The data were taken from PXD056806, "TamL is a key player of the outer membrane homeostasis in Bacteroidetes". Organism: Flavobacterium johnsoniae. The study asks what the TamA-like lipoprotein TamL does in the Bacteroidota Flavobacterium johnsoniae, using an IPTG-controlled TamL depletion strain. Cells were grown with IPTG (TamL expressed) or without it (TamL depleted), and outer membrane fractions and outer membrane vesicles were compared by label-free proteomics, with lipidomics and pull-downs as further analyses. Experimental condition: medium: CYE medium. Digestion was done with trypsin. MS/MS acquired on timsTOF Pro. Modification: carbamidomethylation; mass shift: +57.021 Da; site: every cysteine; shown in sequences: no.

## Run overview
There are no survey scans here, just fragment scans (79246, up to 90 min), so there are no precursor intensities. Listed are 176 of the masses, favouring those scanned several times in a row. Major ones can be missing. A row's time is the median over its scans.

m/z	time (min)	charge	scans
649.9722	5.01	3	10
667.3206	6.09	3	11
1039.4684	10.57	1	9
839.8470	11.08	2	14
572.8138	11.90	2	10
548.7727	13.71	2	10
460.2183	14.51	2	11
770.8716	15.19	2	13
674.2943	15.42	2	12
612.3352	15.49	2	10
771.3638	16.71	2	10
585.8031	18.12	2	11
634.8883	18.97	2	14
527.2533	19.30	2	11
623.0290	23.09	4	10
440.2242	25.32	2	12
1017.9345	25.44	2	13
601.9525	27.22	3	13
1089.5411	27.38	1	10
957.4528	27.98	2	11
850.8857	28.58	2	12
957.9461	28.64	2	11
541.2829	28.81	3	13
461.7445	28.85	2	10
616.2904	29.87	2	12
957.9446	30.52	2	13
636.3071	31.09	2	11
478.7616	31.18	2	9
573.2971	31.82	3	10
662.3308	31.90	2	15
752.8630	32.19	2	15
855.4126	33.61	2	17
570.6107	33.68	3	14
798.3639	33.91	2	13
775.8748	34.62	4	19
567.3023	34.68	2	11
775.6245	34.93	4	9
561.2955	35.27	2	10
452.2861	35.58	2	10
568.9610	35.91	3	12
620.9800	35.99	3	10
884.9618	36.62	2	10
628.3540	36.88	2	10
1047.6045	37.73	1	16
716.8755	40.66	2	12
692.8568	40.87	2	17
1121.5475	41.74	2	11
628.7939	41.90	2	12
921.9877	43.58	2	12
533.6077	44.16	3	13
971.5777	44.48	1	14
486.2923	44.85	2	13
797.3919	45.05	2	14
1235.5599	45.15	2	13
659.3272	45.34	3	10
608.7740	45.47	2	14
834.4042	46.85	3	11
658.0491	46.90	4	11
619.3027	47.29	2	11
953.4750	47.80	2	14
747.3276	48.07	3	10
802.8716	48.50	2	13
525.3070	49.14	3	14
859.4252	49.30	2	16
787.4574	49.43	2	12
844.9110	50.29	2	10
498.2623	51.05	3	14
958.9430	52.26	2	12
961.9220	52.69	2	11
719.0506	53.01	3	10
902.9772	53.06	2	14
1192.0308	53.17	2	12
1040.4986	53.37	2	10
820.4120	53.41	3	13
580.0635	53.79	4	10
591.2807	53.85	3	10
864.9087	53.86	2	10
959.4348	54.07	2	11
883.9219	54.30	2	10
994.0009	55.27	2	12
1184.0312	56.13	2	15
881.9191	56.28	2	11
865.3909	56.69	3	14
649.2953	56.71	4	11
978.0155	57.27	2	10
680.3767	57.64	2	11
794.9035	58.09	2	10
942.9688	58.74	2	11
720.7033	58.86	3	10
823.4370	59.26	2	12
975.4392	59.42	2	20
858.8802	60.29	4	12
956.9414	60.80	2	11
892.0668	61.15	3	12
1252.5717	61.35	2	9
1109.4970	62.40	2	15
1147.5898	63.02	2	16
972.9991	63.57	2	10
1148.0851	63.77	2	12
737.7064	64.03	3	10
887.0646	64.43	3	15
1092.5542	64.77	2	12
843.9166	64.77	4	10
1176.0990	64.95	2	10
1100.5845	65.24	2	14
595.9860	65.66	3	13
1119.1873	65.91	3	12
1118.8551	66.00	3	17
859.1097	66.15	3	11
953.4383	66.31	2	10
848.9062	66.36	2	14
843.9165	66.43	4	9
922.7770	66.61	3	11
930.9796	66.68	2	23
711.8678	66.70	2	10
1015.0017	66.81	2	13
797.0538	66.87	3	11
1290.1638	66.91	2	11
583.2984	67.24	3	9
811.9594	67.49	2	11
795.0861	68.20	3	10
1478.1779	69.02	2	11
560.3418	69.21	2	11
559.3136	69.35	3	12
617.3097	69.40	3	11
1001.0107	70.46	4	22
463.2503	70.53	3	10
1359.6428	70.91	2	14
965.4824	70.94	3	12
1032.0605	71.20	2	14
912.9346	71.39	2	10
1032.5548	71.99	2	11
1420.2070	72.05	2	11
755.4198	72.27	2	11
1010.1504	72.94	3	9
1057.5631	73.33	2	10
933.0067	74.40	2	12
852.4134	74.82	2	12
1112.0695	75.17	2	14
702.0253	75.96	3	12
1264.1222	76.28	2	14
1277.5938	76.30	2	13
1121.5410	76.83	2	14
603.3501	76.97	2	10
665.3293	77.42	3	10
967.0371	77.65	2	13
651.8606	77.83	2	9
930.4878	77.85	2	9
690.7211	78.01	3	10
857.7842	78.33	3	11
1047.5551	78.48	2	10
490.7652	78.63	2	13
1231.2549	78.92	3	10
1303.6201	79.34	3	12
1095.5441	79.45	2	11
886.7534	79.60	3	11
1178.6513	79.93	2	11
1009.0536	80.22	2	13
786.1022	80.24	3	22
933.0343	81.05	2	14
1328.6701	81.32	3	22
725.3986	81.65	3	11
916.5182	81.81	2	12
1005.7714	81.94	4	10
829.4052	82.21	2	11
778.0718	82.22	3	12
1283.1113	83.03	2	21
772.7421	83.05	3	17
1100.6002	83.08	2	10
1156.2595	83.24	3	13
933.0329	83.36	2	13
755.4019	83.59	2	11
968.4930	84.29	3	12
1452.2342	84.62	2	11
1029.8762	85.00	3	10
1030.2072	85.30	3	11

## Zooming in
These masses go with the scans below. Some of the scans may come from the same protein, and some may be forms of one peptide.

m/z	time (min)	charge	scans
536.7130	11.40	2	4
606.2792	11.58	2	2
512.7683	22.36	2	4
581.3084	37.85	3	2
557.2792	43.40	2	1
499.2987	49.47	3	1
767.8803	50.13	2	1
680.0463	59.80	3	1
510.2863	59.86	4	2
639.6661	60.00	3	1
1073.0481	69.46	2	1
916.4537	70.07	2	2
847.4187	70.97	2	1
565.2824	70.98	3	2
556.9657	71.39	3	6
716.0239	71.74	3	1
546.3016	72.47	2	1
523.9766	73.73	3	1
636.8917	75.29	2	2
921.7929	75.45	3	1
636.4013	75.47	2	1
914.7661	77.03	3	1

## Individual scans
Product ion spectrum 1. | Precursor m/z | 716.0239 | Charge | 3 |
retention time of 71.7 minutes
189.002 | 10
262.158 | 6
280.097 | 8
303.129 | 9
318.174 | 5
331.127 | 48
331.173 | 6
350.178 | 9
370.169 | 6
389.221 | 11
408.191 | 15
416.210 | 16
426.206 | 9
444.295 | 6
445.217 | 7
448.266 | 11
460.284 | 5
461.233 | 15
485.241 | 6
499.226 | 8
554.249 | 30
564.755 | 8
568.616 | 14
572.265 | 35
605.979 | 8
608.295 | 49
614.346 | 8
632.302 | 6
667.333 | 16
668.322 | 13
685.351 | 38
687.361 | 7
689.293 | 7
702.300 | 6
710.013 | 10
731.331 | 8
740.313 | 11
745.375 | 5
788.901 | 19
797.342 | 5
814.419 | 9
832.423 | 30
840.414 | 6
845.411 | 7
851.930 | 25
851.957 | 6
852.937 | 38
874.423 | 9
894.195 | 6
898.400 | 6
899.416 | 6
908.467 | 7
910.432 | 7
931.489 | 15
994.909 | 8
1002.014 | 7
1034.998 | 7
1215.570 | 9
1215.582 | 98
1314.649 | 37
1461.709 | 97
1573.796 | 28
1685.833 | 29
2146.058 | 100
Top hit: SGGEIQLFVPAHLGYGSN(+0.98)GNK [probable, 85%]; other [unlikely, 15%]
Protein: Peptidyl-prolyl cis-trans isomerase (SAMN05444388_102578, A0A1M5JKE0)
Labelled peaks:
318.174 → y3
740.313 → y7
797.342 → y8
910.432 → y9
1215.570 → y12
608.295 → y12++
1314.649 → y13
1461.709 → y14
851.930 → y16++
908.467 → y17++
331.127 → b4
572.265 → b6
685.351 → b7
832.423 → b8
931.489 → b9
1685.833 → y16-NH3
426.206 → b5-H2O
554.249 → b6-H2O
667.333 → b7-H2O
668.322 → b7-NH3
814.419 → b8-H2O
303.129 → a4
710.013 → precursor-H2O+++
2146.058 → precursor

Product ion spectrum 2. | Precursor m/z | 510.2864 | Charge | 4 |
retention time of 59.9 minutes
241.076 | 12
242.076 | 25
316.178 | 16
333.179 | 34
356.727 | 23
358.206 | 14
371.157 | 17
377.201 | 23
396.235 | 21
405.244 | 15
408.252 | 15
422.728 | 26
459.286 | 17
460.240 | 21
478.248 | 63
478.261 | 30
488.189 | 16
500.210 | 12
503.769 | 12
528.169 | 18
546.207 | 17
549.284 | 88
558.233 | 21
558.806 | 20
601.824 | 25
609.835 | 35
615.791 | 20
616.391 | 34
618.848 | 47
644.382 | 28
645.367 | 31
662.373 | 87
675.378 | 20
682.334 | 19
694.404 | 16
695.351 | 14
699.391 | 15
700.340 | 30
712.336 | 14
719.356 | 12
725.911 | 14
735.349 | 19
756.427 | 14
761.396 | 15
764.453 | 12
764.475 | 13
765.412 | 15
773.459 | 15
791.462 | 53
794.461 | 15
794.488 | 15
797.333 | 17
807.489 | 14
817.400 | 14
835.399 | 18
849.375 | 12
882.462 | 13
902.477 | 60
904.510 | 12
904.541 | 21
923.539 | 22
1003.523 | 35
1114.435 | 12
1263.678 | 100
Top hit: TLEEPPKHAIFILATTEK [probable, 90%]
Protein: DNA polymerase III subunit gamma/tau (dnaX, A5FB95)
Labelled peaks:
377.201 → y3
478.248 → y4
549.284 → y5
662.373 → y6
1003.523 → b9
558.806 → b10++
1263.678 → b11
460.240 → y4-H2O
904.510 → y8-H2O
725.911 → y13-H2O++
694.404 → int(PKHAIF)

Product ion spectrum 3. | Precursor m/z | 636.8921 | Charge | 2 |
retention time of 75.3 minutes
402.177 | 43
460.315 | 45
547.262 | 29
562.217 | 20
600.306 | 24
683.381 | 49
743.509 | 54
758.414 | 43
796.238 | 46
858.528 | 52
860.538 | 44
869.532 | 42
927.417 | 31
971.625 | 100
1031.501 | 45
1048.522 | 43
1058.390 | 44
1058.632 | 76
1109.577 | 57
Top hit: LTSLN(+0.98)GLILLSK [probable, 90%]
Protein: AAA ATPase (Fjoh_0999, A5FL82)
Labelled peaks:
460.315 → y4
743.509 → y7
858.528 → y8
971.625 → y9
1058.632 → y10

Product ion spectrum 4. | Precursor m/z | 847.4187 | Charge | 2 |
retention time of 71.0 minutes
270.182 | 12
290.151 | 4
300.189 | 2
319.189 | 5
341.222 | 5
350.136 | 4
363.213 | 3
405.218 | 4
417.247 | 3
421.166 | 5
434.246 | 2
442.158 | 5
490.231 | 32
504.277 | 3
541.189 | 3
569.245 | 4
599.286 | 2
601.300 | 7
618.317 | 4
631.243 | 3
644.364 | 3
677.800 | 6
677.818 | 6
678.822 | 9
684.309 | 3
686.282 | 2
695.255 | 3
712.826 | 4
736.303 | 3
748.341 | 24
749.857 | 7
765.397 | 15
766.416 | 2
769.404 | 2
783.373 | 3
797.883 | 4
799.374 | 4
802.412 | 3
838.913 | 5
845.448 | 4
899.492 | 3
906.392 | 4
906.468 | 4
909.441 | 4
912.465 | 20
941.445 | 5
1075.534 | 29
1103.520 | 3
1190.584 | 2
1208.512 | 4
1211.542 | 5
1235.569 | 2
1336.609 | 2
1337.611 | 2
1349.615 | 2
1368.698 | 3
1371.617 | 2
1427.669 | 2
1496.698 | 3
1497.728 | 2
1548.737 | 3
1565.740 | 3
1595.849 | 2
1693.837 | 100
Top hit: VVAAYDYFFKPMDK [confident, 99%]
Protein: AAA ATPase (Fjoh_0999, A5FL82)
Labelled peaks:
490.231 → y4
618.317 → y5
765.397 → y6
912.465 → y7
1075.534 → y8
712.826 → y11++
748.341 → y12++
797.883 → y13++
270.182 → b3
341.222 → b4
504.277 → b5
1336.609 → y10-NH3
601.300 → b6-H2O
838.913 → precursor-NH3++
1693.837 → precursor
350.136 → int(AYD)
442.158 → int(YDY)
1337.611 → y10-NH3 isotope

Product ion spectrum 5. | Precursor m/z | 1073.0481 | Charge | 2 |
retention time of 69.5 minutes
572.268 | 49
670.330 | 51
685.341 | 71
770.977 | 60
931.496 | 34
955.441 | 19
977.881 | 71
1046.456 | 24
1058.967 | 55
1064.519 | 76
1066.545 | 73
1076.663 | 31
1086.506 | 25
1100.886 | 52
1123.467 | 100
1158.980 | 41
Against scan 1, the neutral mass is about 0.97 Da lighter. Recurring here: that scan's b6, b7 and b9.
Top hit: SGGEIQLFVPAHLGYGSNGNK [possible, 60%]; other [possible, 40%]
Protein: Peptidyl-prolyl cis-trans isomerase (SAMN05444388_102578, A0A1M5JKE0), if the peptide is right
Labelled peaks:
572.268 → b6
685.341 → b7
931.496 → b9
1064.519 → precursor-NH3++

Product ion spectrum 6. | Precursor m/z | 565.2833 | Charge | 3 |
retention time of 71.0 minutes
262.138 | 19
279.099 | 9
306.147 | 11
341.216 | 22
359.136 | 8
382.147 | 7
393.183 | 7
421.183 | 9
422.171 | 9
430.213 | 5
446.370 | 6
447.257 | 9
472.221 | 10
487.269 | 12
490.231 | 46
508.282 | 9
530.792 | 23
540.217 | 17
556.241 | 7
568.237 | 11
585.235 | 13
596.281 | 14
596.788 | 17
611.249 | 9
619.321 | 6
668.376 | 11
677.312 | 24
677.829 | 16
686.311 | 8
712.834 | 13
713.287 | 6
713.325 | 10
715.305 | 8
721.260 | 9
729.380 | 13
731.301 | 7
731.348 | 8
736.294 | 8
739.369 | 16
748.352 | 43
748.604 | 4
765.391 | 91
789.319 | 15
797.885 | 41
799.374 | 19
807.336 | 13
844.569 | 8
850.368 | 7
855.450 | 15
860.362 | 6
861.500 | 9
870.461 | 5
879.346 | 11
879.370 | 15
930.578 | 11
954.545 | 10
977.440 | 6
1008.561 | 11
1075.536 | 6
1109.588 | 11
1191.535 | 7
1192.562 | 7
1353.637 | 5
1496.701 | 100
Same neutral mass as scan 4, in a different charge state and at about the same time. The peaks in common include that scan's b4, y4, y6, y8, y11++, y12++ and y13++.
Top hit: VVAAYDYFFKPMDK [confident, 99%]
Protein: AAA ATPase (Fjoh_0999, A5FL82)
Labelled peaks:
262.138 → y2
393.183 → y3
490.231 → y4
765.391 → y6
1075.536 → y8
1353.637 → y10
677.312 → y10++
712.834 → y11++
748.352 → y12++
797.885 → y13++
341.216 → b4
472.221 → y4-H2O
306.147 → int(AAY)

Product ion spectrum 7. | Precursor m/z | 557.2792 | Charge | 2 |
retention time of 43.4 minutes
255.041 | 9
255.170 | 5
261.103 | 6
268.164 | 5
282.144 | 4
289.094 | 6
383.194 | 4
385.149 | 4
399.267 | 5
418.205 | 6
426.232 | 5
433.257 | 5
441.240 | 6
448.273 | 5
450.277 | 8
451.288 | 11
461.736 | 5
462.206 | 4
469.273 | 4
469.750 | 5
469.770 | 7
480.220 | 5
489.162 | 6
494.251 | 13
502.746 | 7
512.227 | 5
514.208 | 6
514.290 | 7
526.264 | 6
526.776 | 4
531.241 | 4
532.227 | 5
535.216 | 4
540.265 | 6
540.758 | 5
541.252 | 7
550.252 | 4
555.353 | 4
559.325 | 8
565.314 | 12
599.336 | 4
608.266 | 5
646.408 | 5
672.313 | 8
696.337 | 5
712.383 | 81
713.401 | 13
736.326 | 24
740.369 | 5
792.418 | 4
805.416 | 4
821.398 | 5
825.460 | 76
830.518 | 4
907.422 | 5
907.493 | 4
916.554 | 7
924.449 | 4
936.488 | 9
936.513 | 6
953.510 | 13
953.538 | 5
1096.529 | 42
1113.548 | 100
Top hit: CQIFDFKR [confident, 99%]
Protein: DNA polymerase III subunit gamma/tau (dnaX, A5FB95)
Labelled peaks:
450.277 → y3
565.314 → y4
712.383 → y5
825.460 → y6
953.510 → y7
289.094 → b2
433.257 → y3-NH3
936.488 → y7-NH3
385.149 → b3-NH3
531.241 → b4-H2O
532.227 → b4-NH3
261.103 → a2
1113.548 → precursor

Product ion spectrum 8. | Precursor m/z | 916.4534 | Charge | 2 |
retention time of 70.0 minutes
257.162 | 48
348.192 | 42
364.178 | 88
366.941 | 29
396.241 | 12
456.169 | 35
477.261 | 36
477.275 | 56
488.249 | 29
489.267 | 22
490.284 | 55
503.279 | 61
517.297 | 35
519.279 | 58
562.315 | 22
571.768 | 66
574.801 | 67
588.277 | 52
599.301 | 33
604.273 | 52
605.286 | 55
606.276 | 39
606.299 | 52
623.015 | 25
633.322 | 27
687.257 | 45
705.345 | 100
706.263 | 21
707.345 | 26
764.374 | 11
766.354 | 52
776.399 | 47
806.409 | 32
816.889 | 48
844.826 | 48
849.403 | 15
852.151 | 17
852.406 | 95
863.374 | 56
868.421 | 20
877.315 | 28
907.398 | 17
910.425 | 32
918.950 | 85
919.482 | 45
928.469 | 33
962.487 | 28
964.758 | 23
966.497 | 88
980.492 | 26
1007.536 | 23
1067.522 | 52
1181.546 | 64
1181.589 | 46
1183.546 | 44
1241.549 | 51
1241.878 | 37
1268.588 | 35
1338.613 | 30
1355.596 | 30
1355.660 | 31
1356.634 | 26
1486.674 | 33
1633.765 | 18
Top hit: SIYISSDTIFTDDVQK [probable, 90%]
Protein: L-ascorbate metabolism protein UlaG, beta-lactamase superfamily (SAMN05444388_102549, A0A1M5JJX9)
Labelled peaks:
489.267 → y4
705.345 → y6
852.406 → y7
1181.589 → y10
1268.588 → y11
477.275 → b4
766.354 → b7
980.492 → b9
257.162 → y2-H2O
1338.613 → y12-NH3
633.322 → b6-H2O
849.403 → b8-H2O
962.487 → b9-H2O

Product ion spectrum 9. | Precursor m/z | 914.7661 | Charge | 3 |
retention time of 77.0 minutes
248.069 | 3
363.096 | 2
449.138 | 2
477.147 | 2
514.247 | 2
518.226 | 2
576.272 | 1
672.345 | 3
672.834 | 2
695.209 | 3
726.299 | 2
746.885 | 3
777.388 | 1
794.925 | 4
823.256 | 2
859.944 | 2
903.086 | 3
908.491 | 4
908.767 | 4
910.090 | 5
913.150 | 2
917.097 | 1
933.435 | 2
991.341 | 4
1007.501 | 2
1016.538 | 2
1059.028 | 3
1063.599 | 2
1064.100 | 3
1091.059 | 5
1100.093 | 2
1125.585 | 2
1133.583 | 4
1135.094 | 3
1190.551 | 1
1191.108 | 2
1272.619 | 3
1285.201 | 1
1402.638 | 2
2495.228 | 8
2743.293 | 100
Top hit: SCDNSFESVILFGHNEAITNFVNK [probable, 90%]
Protein: Phosphohistidine phosphatase (SAMN05444388_1025, A0A1M5IBK5)
Labelled peaks:
672.345 → y12++
908.491 → y16++
1016.538 → y18++
1133.583 → y20++
2495.228 → y22
248.069 → b2
363.096 → b3
477.147 → b4
823.256 → b7-NH3
908.767 → precursor-H2O+++

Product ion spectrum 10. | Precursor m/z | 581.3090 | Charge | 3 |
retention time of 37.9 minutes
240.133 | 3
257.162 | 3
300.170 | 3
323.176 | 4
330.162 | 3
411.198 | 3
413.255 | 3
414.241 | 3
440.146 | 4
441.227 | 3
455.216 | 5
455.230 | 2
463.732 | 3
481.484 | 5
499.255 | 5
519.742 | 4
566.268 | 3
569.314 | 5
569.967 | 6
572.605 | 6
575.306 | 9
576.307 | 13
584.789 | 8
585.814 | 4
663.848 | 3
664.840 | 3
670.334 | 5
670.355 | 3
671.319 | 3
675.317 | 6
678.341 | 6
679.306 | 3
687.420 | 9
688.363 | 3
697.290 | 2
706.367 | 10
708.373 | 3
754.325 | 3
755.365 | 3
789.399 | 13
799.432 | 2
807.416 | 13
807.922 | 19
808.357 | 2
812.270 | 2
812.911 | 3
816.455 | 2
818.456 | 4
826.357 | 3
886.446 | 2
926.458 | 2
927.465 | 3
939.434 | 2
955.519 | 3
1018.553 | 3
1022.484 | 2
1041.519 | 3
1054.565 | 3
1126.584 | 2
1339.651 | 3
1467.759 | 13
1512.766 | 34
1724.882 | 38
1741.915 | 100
Top hit: KTTVEETHELWLQK [confident, 99%]
Protein: AAA ATPase (Fjoh_0999, A5FL82)
Labelled peaks:
687.420 → y5
816.455 → y6
1054.565 → y8
706.367 → y11++
1512.766 → y12
807.416 → y13++
688.363 → b6
789.399 → b7
926.458 → b8
463.732 → b8++
584.789 → b10++
1467.759 → b12
257.162 → y2-H2O
799.432 → y6-NH3
670.334 → b6-H2O
671.319 → b6-NH3
455.216 → b8-NH3++
519.742 → b9-NH3++
575.306 → precursor-H2O+++
1741.915 → precursor
413.255 → int(LWL)
566.268 → int(HELW)
807.922 → y13++ isotope

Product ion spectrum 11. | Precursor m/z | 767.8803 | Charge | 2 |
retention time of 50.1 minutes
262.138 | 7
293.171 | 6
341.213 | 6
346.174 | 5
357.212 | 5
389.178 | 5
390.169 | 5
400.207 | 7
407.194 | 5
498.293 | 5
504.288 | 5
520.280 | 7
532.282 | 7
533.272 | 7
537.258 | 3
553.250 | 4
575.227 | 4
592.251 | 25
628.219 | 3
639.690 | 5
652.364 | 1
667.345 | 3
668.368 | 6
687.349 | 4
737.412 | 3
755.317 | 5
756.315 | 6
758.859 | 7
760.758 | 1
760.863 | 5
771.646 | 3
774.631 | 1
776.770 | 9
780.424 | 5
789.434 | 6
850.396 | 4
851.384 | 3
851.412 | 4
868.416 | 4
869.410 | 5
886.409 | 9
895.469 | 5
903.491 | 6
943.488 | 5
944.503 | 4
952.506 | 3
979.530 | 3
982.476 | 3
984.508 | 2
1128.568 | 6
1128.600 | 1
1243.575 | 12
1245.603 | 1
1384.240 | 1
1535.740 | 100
Top hit: YKDFILYNTDDK [probable, 90%]
Protein: Lipid/polyisoprenoid-binding YceI-like domain-containing protein (SAMN05444388_101125, A0A1M5FVG6)
Labelled peaks:
262.138 → y2
592.251 → y5
755.317 → y6
868.416 → y7
1128.568 → y9
1243.575 → y10
407.194 → b3
667.345 → b5
780.424 → b6
943.488 → b7
575.227 → y5-NH3
850.396 → y7-H2O
851.384 → y7-NH3
389.178 → b3-H2O
390.169 → b3-NH3
758.859 → precursor-H2O++

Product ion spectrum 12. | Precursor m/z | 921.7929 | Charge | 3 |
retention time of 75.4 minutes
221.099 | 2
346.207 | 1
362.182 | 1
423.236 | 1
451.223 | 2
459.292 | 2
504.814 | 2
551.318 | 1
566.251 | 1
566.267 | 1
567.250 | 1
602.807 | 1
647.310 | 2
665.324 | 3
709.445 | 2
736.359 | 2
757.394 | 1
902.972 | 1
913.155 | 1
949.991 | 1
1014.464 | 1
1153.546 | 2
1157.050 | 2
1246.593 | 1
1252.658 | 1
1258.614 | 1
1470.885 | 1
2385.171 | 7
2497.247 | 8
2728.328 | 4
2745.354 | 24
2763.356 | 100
Top hit: EHLADVAESQGINFEDDALHIIAQK [probable, 90%]
Protein: DNA polymerase III subunit gamma/tau (dnaX, A5FB95)
Labelled peaks:
346.207 → y3
459.292 → y4
709.445 → y6
1252.658 → y11
757.394 → y13++
949.991 → y17++
1157.050 → y21++
2497.247 → y23
451.223 → b4
566.251 → b5
665.324 → b6
736.359 → b7
362.182 → b3-H2O
647.310 → b6-H2O
423.236 → a4
2763.356 → precursor

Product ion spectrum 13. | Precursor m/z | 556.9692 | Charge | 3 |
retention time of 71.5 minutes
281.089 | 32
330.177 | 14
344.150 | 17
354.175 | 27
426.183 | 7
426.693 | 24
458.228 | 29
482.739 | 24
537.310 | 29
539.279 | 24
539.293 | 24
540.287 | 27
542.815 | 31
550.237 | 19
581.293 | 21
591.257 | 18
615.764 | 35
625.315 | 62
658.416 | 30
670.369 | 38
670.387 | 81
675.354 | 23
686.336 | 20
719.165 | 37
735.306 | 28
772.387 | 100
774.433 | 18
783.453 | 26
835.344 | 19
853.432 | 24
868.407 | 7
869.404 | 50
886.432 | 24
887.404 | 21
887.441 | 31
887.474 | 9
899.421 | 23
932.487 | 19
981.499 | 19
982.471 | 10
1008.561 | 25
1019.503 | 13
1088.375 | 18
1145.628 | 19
Top hit: VKDDIVINFSLYKD [probable, 90%]
Protein: Lipid/polyisoprenoid-binding YceI-like domain-containing protein (SAMN05444388_101125, A0A1M5FVG6)
Labelled peaks:
625.315 → y5
772.387 → y6
886.432 → y7
458.228 → b4
670.369 → b6
783.453 → b7
868.407 → y7-H2O
869.404 → y7-NH3
981.499 → y8-H2O
982.471 → y8-NH3

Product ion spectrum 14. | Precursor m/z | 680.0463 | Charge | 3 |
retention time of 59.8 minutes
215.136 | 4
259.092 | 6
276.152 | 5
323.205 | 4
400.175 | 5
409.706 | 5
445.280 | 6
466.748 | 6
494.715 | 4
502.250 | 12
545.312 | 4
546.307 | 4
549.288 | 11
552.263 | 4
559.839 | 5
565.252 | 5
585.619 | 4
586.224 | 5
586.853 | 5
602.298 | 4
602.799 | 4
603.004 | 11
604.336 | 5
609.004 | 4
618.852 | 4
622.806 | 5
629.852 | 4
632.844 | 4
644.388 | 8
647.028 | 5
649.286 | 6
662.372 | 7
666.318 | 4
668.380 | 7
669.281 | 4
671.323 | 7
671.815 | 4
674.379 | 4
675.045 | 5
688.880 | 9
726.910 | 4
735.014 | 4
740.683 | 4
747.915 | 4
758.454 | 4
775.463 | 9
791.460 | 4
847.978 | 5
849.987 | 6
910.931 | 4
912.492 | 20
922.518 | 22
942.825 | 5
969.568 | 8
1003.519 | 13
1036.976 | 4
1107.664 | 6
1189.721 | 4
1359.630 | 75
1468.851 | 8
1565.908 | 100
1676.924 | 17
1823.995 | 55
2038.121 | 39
The same neutral mass as scan 2, at another charge and at about the same time. The peaks in common include scan 2's b9, y5 and y6.
Top hit: TLEEPPKHAIFILATTEK [confident, 99%]
Protein: DNA polymerase III subunit gamma/tau (dnaX, A5FB95)
Labelled peaks:
276.152 → y2
549.288 → y5
662.372 → y6
775.463 → y7
922.518 → y8
1468.851 → y13
1565.908 → y14
847.978 → y15++
1823.995 → y16
912.492 → y16++
215.136 → b2
466.748 → b8++
1003.519 → b9
688.880 → b12++
545.312 → y10-NH3++
1676.924 → y15-H2O
552.263 → b5-H2O
674.379 → precursor-NH3+++
2038.121 → precursor
259.092 → int(EE)
445.280 → int(AIFI)
644.388 → int(PPKHAI)

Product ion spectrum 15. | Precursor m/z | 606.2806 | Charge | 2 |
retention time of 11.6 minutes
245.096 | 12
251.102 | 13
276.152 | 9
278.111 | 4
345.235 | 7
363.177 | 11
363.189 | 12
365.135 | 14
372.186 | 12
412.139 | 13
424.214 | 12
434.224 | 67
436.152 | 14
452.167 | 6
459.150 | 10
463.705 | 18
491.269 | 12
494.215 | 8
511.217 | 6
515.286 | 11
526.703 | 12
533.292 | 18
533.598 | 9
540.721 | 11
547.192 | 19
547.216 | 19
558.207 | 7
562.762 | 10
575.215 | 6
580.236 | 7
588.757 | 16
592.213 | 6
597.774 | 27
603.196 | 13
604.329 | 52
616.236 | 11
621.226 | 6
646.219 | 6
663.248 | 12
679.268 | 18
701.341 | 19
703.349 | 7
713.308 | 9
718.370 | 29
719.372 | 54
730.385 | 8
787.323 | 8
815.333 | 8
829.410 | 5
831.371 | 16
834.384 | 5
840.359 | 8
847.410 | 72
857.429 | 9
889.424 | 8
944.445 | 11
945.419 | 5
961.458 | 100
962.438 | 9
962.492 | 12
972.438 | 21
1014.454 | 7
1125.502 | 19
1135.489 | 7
Top hit: SYNENAVASEK [confident, 99%]
Protein: AAA ATPase (Fjoh_0999, A5FL82)
Labelled peaks:
276.152 → y2
363.189 → y3
434.224 → y4
533.292 → y5
604.329 → y6
718.370 → y7
847.410 → y8
424.214 → y8++
961.458 → y9
562.762 → y10++
251.102 → b2
679.268 → b6
515.286 → y5-H2O
701.341 → y7-NH3
829.410 → y8-H2O
831.371 → b8-H2O
597.774 → precursor-NH3++
278.111 → int(YN)

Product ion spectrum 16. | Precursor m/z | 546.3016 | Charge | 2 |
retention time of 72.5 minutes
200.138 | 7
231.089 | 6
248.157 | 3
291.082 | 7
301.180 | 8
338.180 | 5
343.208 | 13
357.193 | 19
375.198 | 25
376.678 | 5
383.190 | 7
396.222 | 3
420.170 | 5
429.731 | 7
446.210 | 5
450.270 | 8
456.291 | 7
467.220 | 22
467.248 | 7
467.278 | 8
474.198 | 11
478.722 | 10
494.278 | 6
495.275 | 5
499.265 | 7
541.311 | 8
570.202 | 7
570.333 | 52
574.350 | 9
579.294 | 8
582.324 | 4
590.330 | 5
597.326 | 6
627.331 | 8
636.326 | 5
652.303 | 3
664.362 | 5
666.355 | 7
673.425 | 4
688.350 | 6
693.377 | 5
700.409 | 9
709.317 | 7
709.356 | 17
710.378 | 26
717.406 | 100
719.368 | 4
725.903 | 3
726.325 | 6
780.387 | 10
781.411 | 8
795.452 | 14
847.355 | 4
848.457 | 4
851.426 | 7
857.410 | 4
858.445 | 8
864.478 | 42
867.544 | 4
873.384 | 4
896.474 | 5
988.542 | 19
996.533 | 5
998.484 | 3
Top hit: NLFFNIPAR [confident, 99%]
Protein: DNA mismatch repair protein MutL (mutL, A5FNH2)
Labelled peaks:
343.208 → y3
456.291 → y4
570.333 → y5
717.406 → y6
864.478 → y7
375.198 → b3
636.326 → b5
357.193 → b3-H2O
200.138 → a2
396.222 → int(NIPA)

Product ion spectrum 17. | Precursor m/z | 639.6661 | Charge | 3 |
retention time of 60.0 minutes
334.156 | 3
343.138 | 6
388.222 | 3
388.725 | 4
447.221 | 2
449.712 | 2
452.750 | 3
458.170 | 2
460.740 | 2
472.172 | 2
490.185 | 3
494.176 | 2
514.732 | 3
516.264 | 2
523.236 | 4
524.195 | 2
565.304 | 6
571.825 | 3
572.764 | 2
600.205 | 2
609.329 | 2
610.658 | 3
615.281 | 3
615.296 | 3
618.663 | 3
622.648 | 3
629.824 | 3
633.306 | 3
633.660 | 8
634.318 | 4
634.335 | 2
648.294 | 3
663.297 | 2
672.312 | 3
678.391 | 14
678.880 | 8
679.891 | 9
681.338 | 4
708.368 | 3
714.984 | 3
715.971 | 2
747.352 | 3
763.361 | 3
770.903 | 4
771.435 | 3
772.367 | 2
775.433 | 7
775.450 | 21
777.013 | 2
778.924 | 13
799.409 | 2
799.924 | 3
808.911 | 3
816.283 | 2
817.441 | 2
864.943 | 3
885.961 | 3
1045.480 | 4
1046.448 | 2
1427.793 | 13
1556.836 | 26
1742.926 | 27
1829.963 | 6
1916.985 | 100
Top hit: SSWEAPLKDFDRPLQK [probable, 90%]
Protein: Phosphohistidine phosphatase (SAMN05444388_1025, A0A1M5IBK5)
Labelled peaks:
678.880 → y11++
1427.793 → y12
1556.836 → y13
778.924 → y13++
1742.926 → y14
1829.963 → y15
610.658 → y15+++
490.185 → b4
885.961 → b15++
565.304 → y9-NH3++
343.138 → b3-H2O
572.764 → b10-NH3++
633.660 → precursor-H2O+++
1916.985 → precursor

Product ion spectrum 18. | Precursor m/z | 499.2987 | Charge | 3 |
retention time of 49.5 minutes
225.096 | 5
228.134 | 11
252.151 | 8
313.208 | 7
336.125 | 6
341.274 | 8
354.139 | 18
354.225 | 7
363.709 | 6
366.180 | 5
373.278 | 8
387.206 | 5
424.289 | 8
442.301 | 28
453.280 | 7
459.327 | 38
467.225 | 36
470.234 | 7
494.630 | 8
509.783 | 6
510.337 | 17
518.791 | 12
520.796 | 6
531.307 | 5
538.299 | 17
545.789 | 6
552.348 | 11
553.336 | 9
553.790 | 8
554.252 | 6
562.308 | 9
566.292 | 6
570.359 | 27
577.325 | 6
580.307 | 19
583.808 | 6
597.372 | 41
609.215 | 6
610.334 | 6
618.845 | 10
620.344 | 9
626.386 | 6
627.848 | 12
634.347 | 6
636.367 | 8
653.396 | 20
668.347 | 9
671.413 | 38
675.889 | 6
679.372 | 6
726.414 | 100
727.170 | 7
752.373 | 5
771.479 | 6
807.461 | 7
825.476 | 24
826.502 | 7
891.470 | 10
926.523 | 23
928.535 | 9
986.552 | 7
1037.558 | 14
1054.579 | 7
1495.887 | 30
Top hit: KLTVQTVESHLIK [confident, 99%]
Protein: AAA ATPase (Fjoh_0999, A5FL82)
Labelled peaks:
373.278 → y3
510.337 → y4
597.372 → y5
726.414 → y6
363.709 → y6++
825.476 → y7
926.523 → y8
1054.579 → y9
577.325 → y10++
627.848 → y11++
442.301 → b4
570.359 → b5
671.413 → b6
986.552 → b9
562.308 → b10++
618.845 → b11++
807.461 → y7-H2O
1037.558 → y9-NH3
518.791 → y9-H2O++
675.889 → y12-NH3++
424.289 → b4-H2O
552.348 → b5-H2O
553.336 → b5-NH3
653.396 → b6-H2O
553.790 → b10-NH3++
610.334 → b11-NH3++
225.096 → int(SH)
228.134 → int(VQ)
354.139 → int(ESH)
467.225 → int(ESHL)

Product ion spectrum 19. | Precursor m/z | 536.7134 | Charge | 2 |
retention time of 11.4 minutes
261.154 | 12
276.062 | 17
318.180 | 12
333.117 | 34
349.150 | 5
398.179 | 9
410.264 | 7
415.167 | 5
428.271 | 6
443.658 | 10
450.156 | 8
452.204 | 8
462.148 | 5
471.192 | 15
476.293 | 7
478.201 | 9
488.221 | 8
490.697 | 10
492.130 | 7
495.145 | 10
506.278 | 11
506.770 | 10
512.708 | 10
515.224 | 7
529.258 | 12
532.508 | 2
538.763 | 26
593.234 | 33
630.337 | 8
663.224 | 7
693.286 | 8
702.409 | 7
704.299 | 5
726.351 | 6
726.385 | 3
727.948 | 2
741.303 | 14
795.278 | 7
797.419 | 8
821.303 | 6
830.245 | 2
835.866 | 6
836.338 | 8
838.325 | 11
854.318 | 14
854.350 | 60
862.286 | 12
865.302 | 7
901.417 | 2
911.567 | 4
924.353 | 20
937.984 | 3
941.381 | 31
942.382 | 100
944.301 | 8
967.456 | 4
Top hit: MSNFDCGNK [confident, 99%]
Protein: Lipid/polyisoprenoid-binding YceI-like domain-containing protein (SAMN05444388_101125, A0A1M5FVG6)
Labelled peaks:
261.154 → y2
318.180 → y3
478.201 → y4
593.234 → y5
854.350 → y7
941.381 → y8
471.192 → y8++
333.117 → b3
836.338 → y7-H2O
924.353 → y8-NH3
349.150 → int(SNF)

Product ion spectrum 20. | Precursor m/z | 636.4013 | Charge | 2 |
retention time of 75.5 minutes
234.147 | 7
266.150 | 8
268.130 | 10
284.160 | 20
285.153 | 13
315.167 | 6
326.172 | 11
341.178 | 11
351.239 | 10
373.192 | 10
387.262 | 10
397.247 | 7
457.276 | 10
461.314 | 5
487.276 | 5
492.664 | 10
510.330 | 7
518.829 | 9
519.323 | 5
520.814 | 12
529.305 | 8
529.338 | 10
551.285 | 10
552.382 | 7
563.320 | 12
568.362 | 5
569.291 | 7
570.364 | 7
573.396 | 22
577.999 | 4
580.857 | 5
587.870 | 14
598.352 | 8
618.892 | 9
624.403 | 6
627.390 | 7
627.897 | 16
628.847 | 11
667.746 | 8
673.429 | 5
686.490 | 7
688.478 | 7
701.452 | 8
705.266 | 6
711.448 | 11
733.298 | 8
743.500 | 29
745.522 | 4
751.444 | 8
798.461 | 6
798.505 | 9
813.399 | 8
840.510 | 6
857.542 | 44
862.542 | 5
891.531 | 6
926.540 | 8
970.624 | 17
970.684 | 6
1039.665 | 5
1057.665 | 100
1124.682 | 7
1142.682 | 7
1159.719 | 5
Against scan 3, the neutral mass is about 0.98 Da lighter. The peaks in common include scan 3's y7. Shifted by that mass: that scan's y8 to 857.542, y9 to 970.624, y10 to 1057.665.
Top hit: LTSLNGLILLSK [confident, 99%]
Protein: AAA ATPase (Fjoh_0999, A5FL82)
Labelled peaks:
234.147 → y2
573.396 → y5
686.490 → y6
743.500 → y7
857.542 → y8
970.624 → y9
1057.665 → y10
529.338 → y10++
529.305 → b5
840.510 → y8-NH3
1039.665 → y10-H2O
520.814 → y10-NH3++
284.160 → b3-H2O
397.247 → b4-H2O
569.291 → b6-NH3
627.390 → precursor-H2O++
627.897 → precursor-NH3++
315.167 → int(SLN)

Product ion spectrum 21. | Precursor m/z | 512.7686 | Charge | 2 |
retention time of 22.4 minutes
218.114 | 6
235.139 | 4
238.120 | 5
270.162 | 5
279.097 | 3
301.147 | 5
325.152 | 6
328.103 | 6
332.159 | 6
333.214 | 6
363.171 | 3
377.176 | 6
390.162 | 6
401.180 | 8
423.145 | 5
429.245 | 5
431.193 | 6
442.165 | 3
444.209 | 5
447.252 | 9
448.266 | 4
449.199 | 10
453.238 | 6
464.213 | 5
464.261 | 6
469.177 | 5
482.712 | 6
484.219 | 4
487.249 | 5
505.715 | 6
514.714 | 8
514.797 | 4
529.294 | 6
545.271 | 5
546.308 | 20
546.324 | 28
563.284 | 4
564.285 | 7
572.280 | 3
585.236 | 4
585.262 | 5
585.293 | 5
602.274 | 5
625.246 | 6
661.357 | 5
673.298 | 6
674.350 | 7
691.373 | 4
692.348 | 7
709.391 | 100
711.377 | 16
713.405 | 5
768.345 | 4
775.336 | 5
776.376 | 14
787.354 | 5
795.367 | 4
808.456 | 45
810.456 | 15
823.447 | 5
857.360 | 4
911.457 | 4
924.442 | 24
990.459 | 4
Top hit: DTVYVNSVK [confident, 99%]
Protein: Lipid/polyisoprenoid-binding YceI-like domain-containing protein (SAMN05444388_101125, A0A1M5FVG6)
Labelled peaks:
333.214 → y3
447.252 → y4
546.324 → y5
709.391 → y6
808.456 → y7
429.245 → y4-H2O
529.294 → y5-NH3
691.373 → y6-H2O
464.213 → int(YVNS)

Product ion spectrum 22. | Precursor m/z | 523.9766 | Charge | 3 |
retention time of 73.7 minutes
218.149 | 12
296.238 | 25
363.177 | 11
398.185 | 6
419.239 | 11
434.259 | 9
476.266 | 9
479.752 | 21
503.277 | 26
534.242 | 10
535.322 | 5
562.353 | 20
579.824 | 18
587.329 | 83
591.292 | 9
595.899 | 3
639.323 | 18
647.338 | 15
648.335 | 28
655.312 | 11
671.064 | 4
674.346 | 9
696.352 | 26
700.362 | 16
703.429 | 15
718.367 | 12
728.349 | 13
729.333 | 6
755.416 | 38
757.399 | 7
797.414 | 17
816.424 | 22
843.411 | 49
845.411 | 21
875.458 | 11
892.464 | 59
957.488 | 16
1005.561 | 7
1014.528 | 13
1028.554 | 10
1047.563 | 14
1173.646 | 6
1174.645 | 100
Top hit: IIGIPALHGYGFIAK [probable, 90%]
Protein: L-ascorbate metabolism protein UlaG, beta-lactamase superfamily (SAMN05444388_102549, A0A1M5JJX9)
Labelled peaks:
218.149 → y2
535.322 → y5
755.416 → y7
892.464 → y8
1005.561 → y9
503.277 → y9++
1173.646 → y11
587.329 → y11++
875.458 → y8-NH3
419.239 → int(PALH)
476.266 → int(PALHG)
639.323 → int(PALHGY)

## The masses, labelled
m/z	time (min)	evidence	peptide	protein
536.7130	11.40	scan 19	MSNFDCGNK	Lipid/polyisoprenoid-binding YceI-like domain-containing protein (A0A1M5FVG6)
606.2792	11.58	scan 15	SYNENAVASEK	AAA ATPase (A5FL82)
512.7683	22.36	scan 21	DTVYVNSVK	Lipid/polyisoprenoid-binding YceI-like domain-containing protein (A0A1M5FVG6)
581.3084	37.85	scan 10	KTTVEETHELWLQK	AAA ATPase (A5FL82)
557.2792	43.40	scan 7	CQIFDFKR	dnaX
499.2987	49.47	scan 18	KLTVQTVESHLIK	AAA ATPase (A5FL82)
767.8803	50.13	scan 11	YKDFILYNTDDK	Lipid/polyisoprenoid-binding YceI-like domain-containing protein (A0A1M5FVG6)
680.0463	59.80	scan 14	TLEEPPKHAIFILATTEK	dnaX
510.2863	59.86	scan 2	TLEEPPKHAIFILATTEK	dnaX
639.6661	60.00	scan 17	SSWEAPLKDFDRPLQK	Phosphohistidine phosphatase (A0A1M5IBK5)
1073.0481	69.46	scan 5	SGGEIQLFVPAHLGYGSNGNK (uncertain)	Peptidyl-prolyl cis-trans isomerase (A0A1M5JKE0), if the peptide is right
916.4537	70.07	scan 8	SIYISSDTIFTDDVQK	L-ascorbate metabolism protein UlaG, beta-lactamase superfamily (A0A1M5JJX9)
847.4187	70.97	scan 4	VVAAYDYFFKPMDK	AAA ATPase (A5FL82)
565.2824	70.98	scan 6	VVAAYDYFFKPMDK	AAA ATPase (A5FL82)
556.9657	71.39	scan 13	VKDDIVINFSLYKD	Lipid/polyisoprenoid-binding YceI-like domain-containing protein (A0A1M5FVG6)
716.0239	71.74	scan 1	SGGEIQLFVPAHLGYGSN(+0.98)GNK	Peptidyl-prolyl cis-trans isomerase (A0A1M5JKE0)
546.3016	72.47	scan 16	NLFFNIPAR	mutL
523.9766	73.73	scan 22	IIGIPALHGYGFIAK	L-ascorbate metabolism protein UlaG, beta-lactamase superfamily (A0A1M5JJX9)
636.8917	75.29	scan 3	LTSLN(+0.98)GLILLSK	AAA ATPase (A5FL82)
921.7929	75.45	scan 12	EHLADVAESQGINFEDDALHIIAQK	dnaX
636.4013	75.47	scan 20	LTSLNGLILLSK	AAA ATPase (A5FL82)
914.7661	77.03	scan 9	SCDNSFESVILFGHNEAITNFVNK	Phosphohistidine phosphatase (A0A1M5IBK5)

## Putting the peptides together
- Scans 2, 7, 12 and 14: 3 peptides of DNA polymerase III subunit gamma/tau (dnaX, A5FB95). These scans cover residues 131-148, 159-166 and 174-198 of its 361 residues.
- Scans 3, 4, 6, 10, 15, 18 and 20: 5 peptides of AAA ATPase (Fjoh_0999, A5FL82). These scans cover residues 414-425, 485-495, 541-554, 666-679 and 690-702 of its 759 residues.
- Scans 8 and 22: 2 peptides of L-ascorbate metabolism protein UlaG, beta-lactamase superfamily (SAMN05444388_102549, A0A1M5JJX9). These scans cover residues 123-137 and 154-169 of its 255 residues.
- Scans 9 and 17: 2 peptides of Phosphohistidine phosphatase (SAMN05444388_1025, A0A1M5IBK5). These scans cover residues 12-27 and 96-119 of its 161 residues.
- Scans 11, 13, 19 and 21: 4 peptides of Lipid/polyisoprenoid-binding YceI-like domain-containing protein (SAMN05444388_101125, A0A1M5FVG6). These scans cover residues 60-68, 78-86, 133-144 and 170-183 of its 183 residues.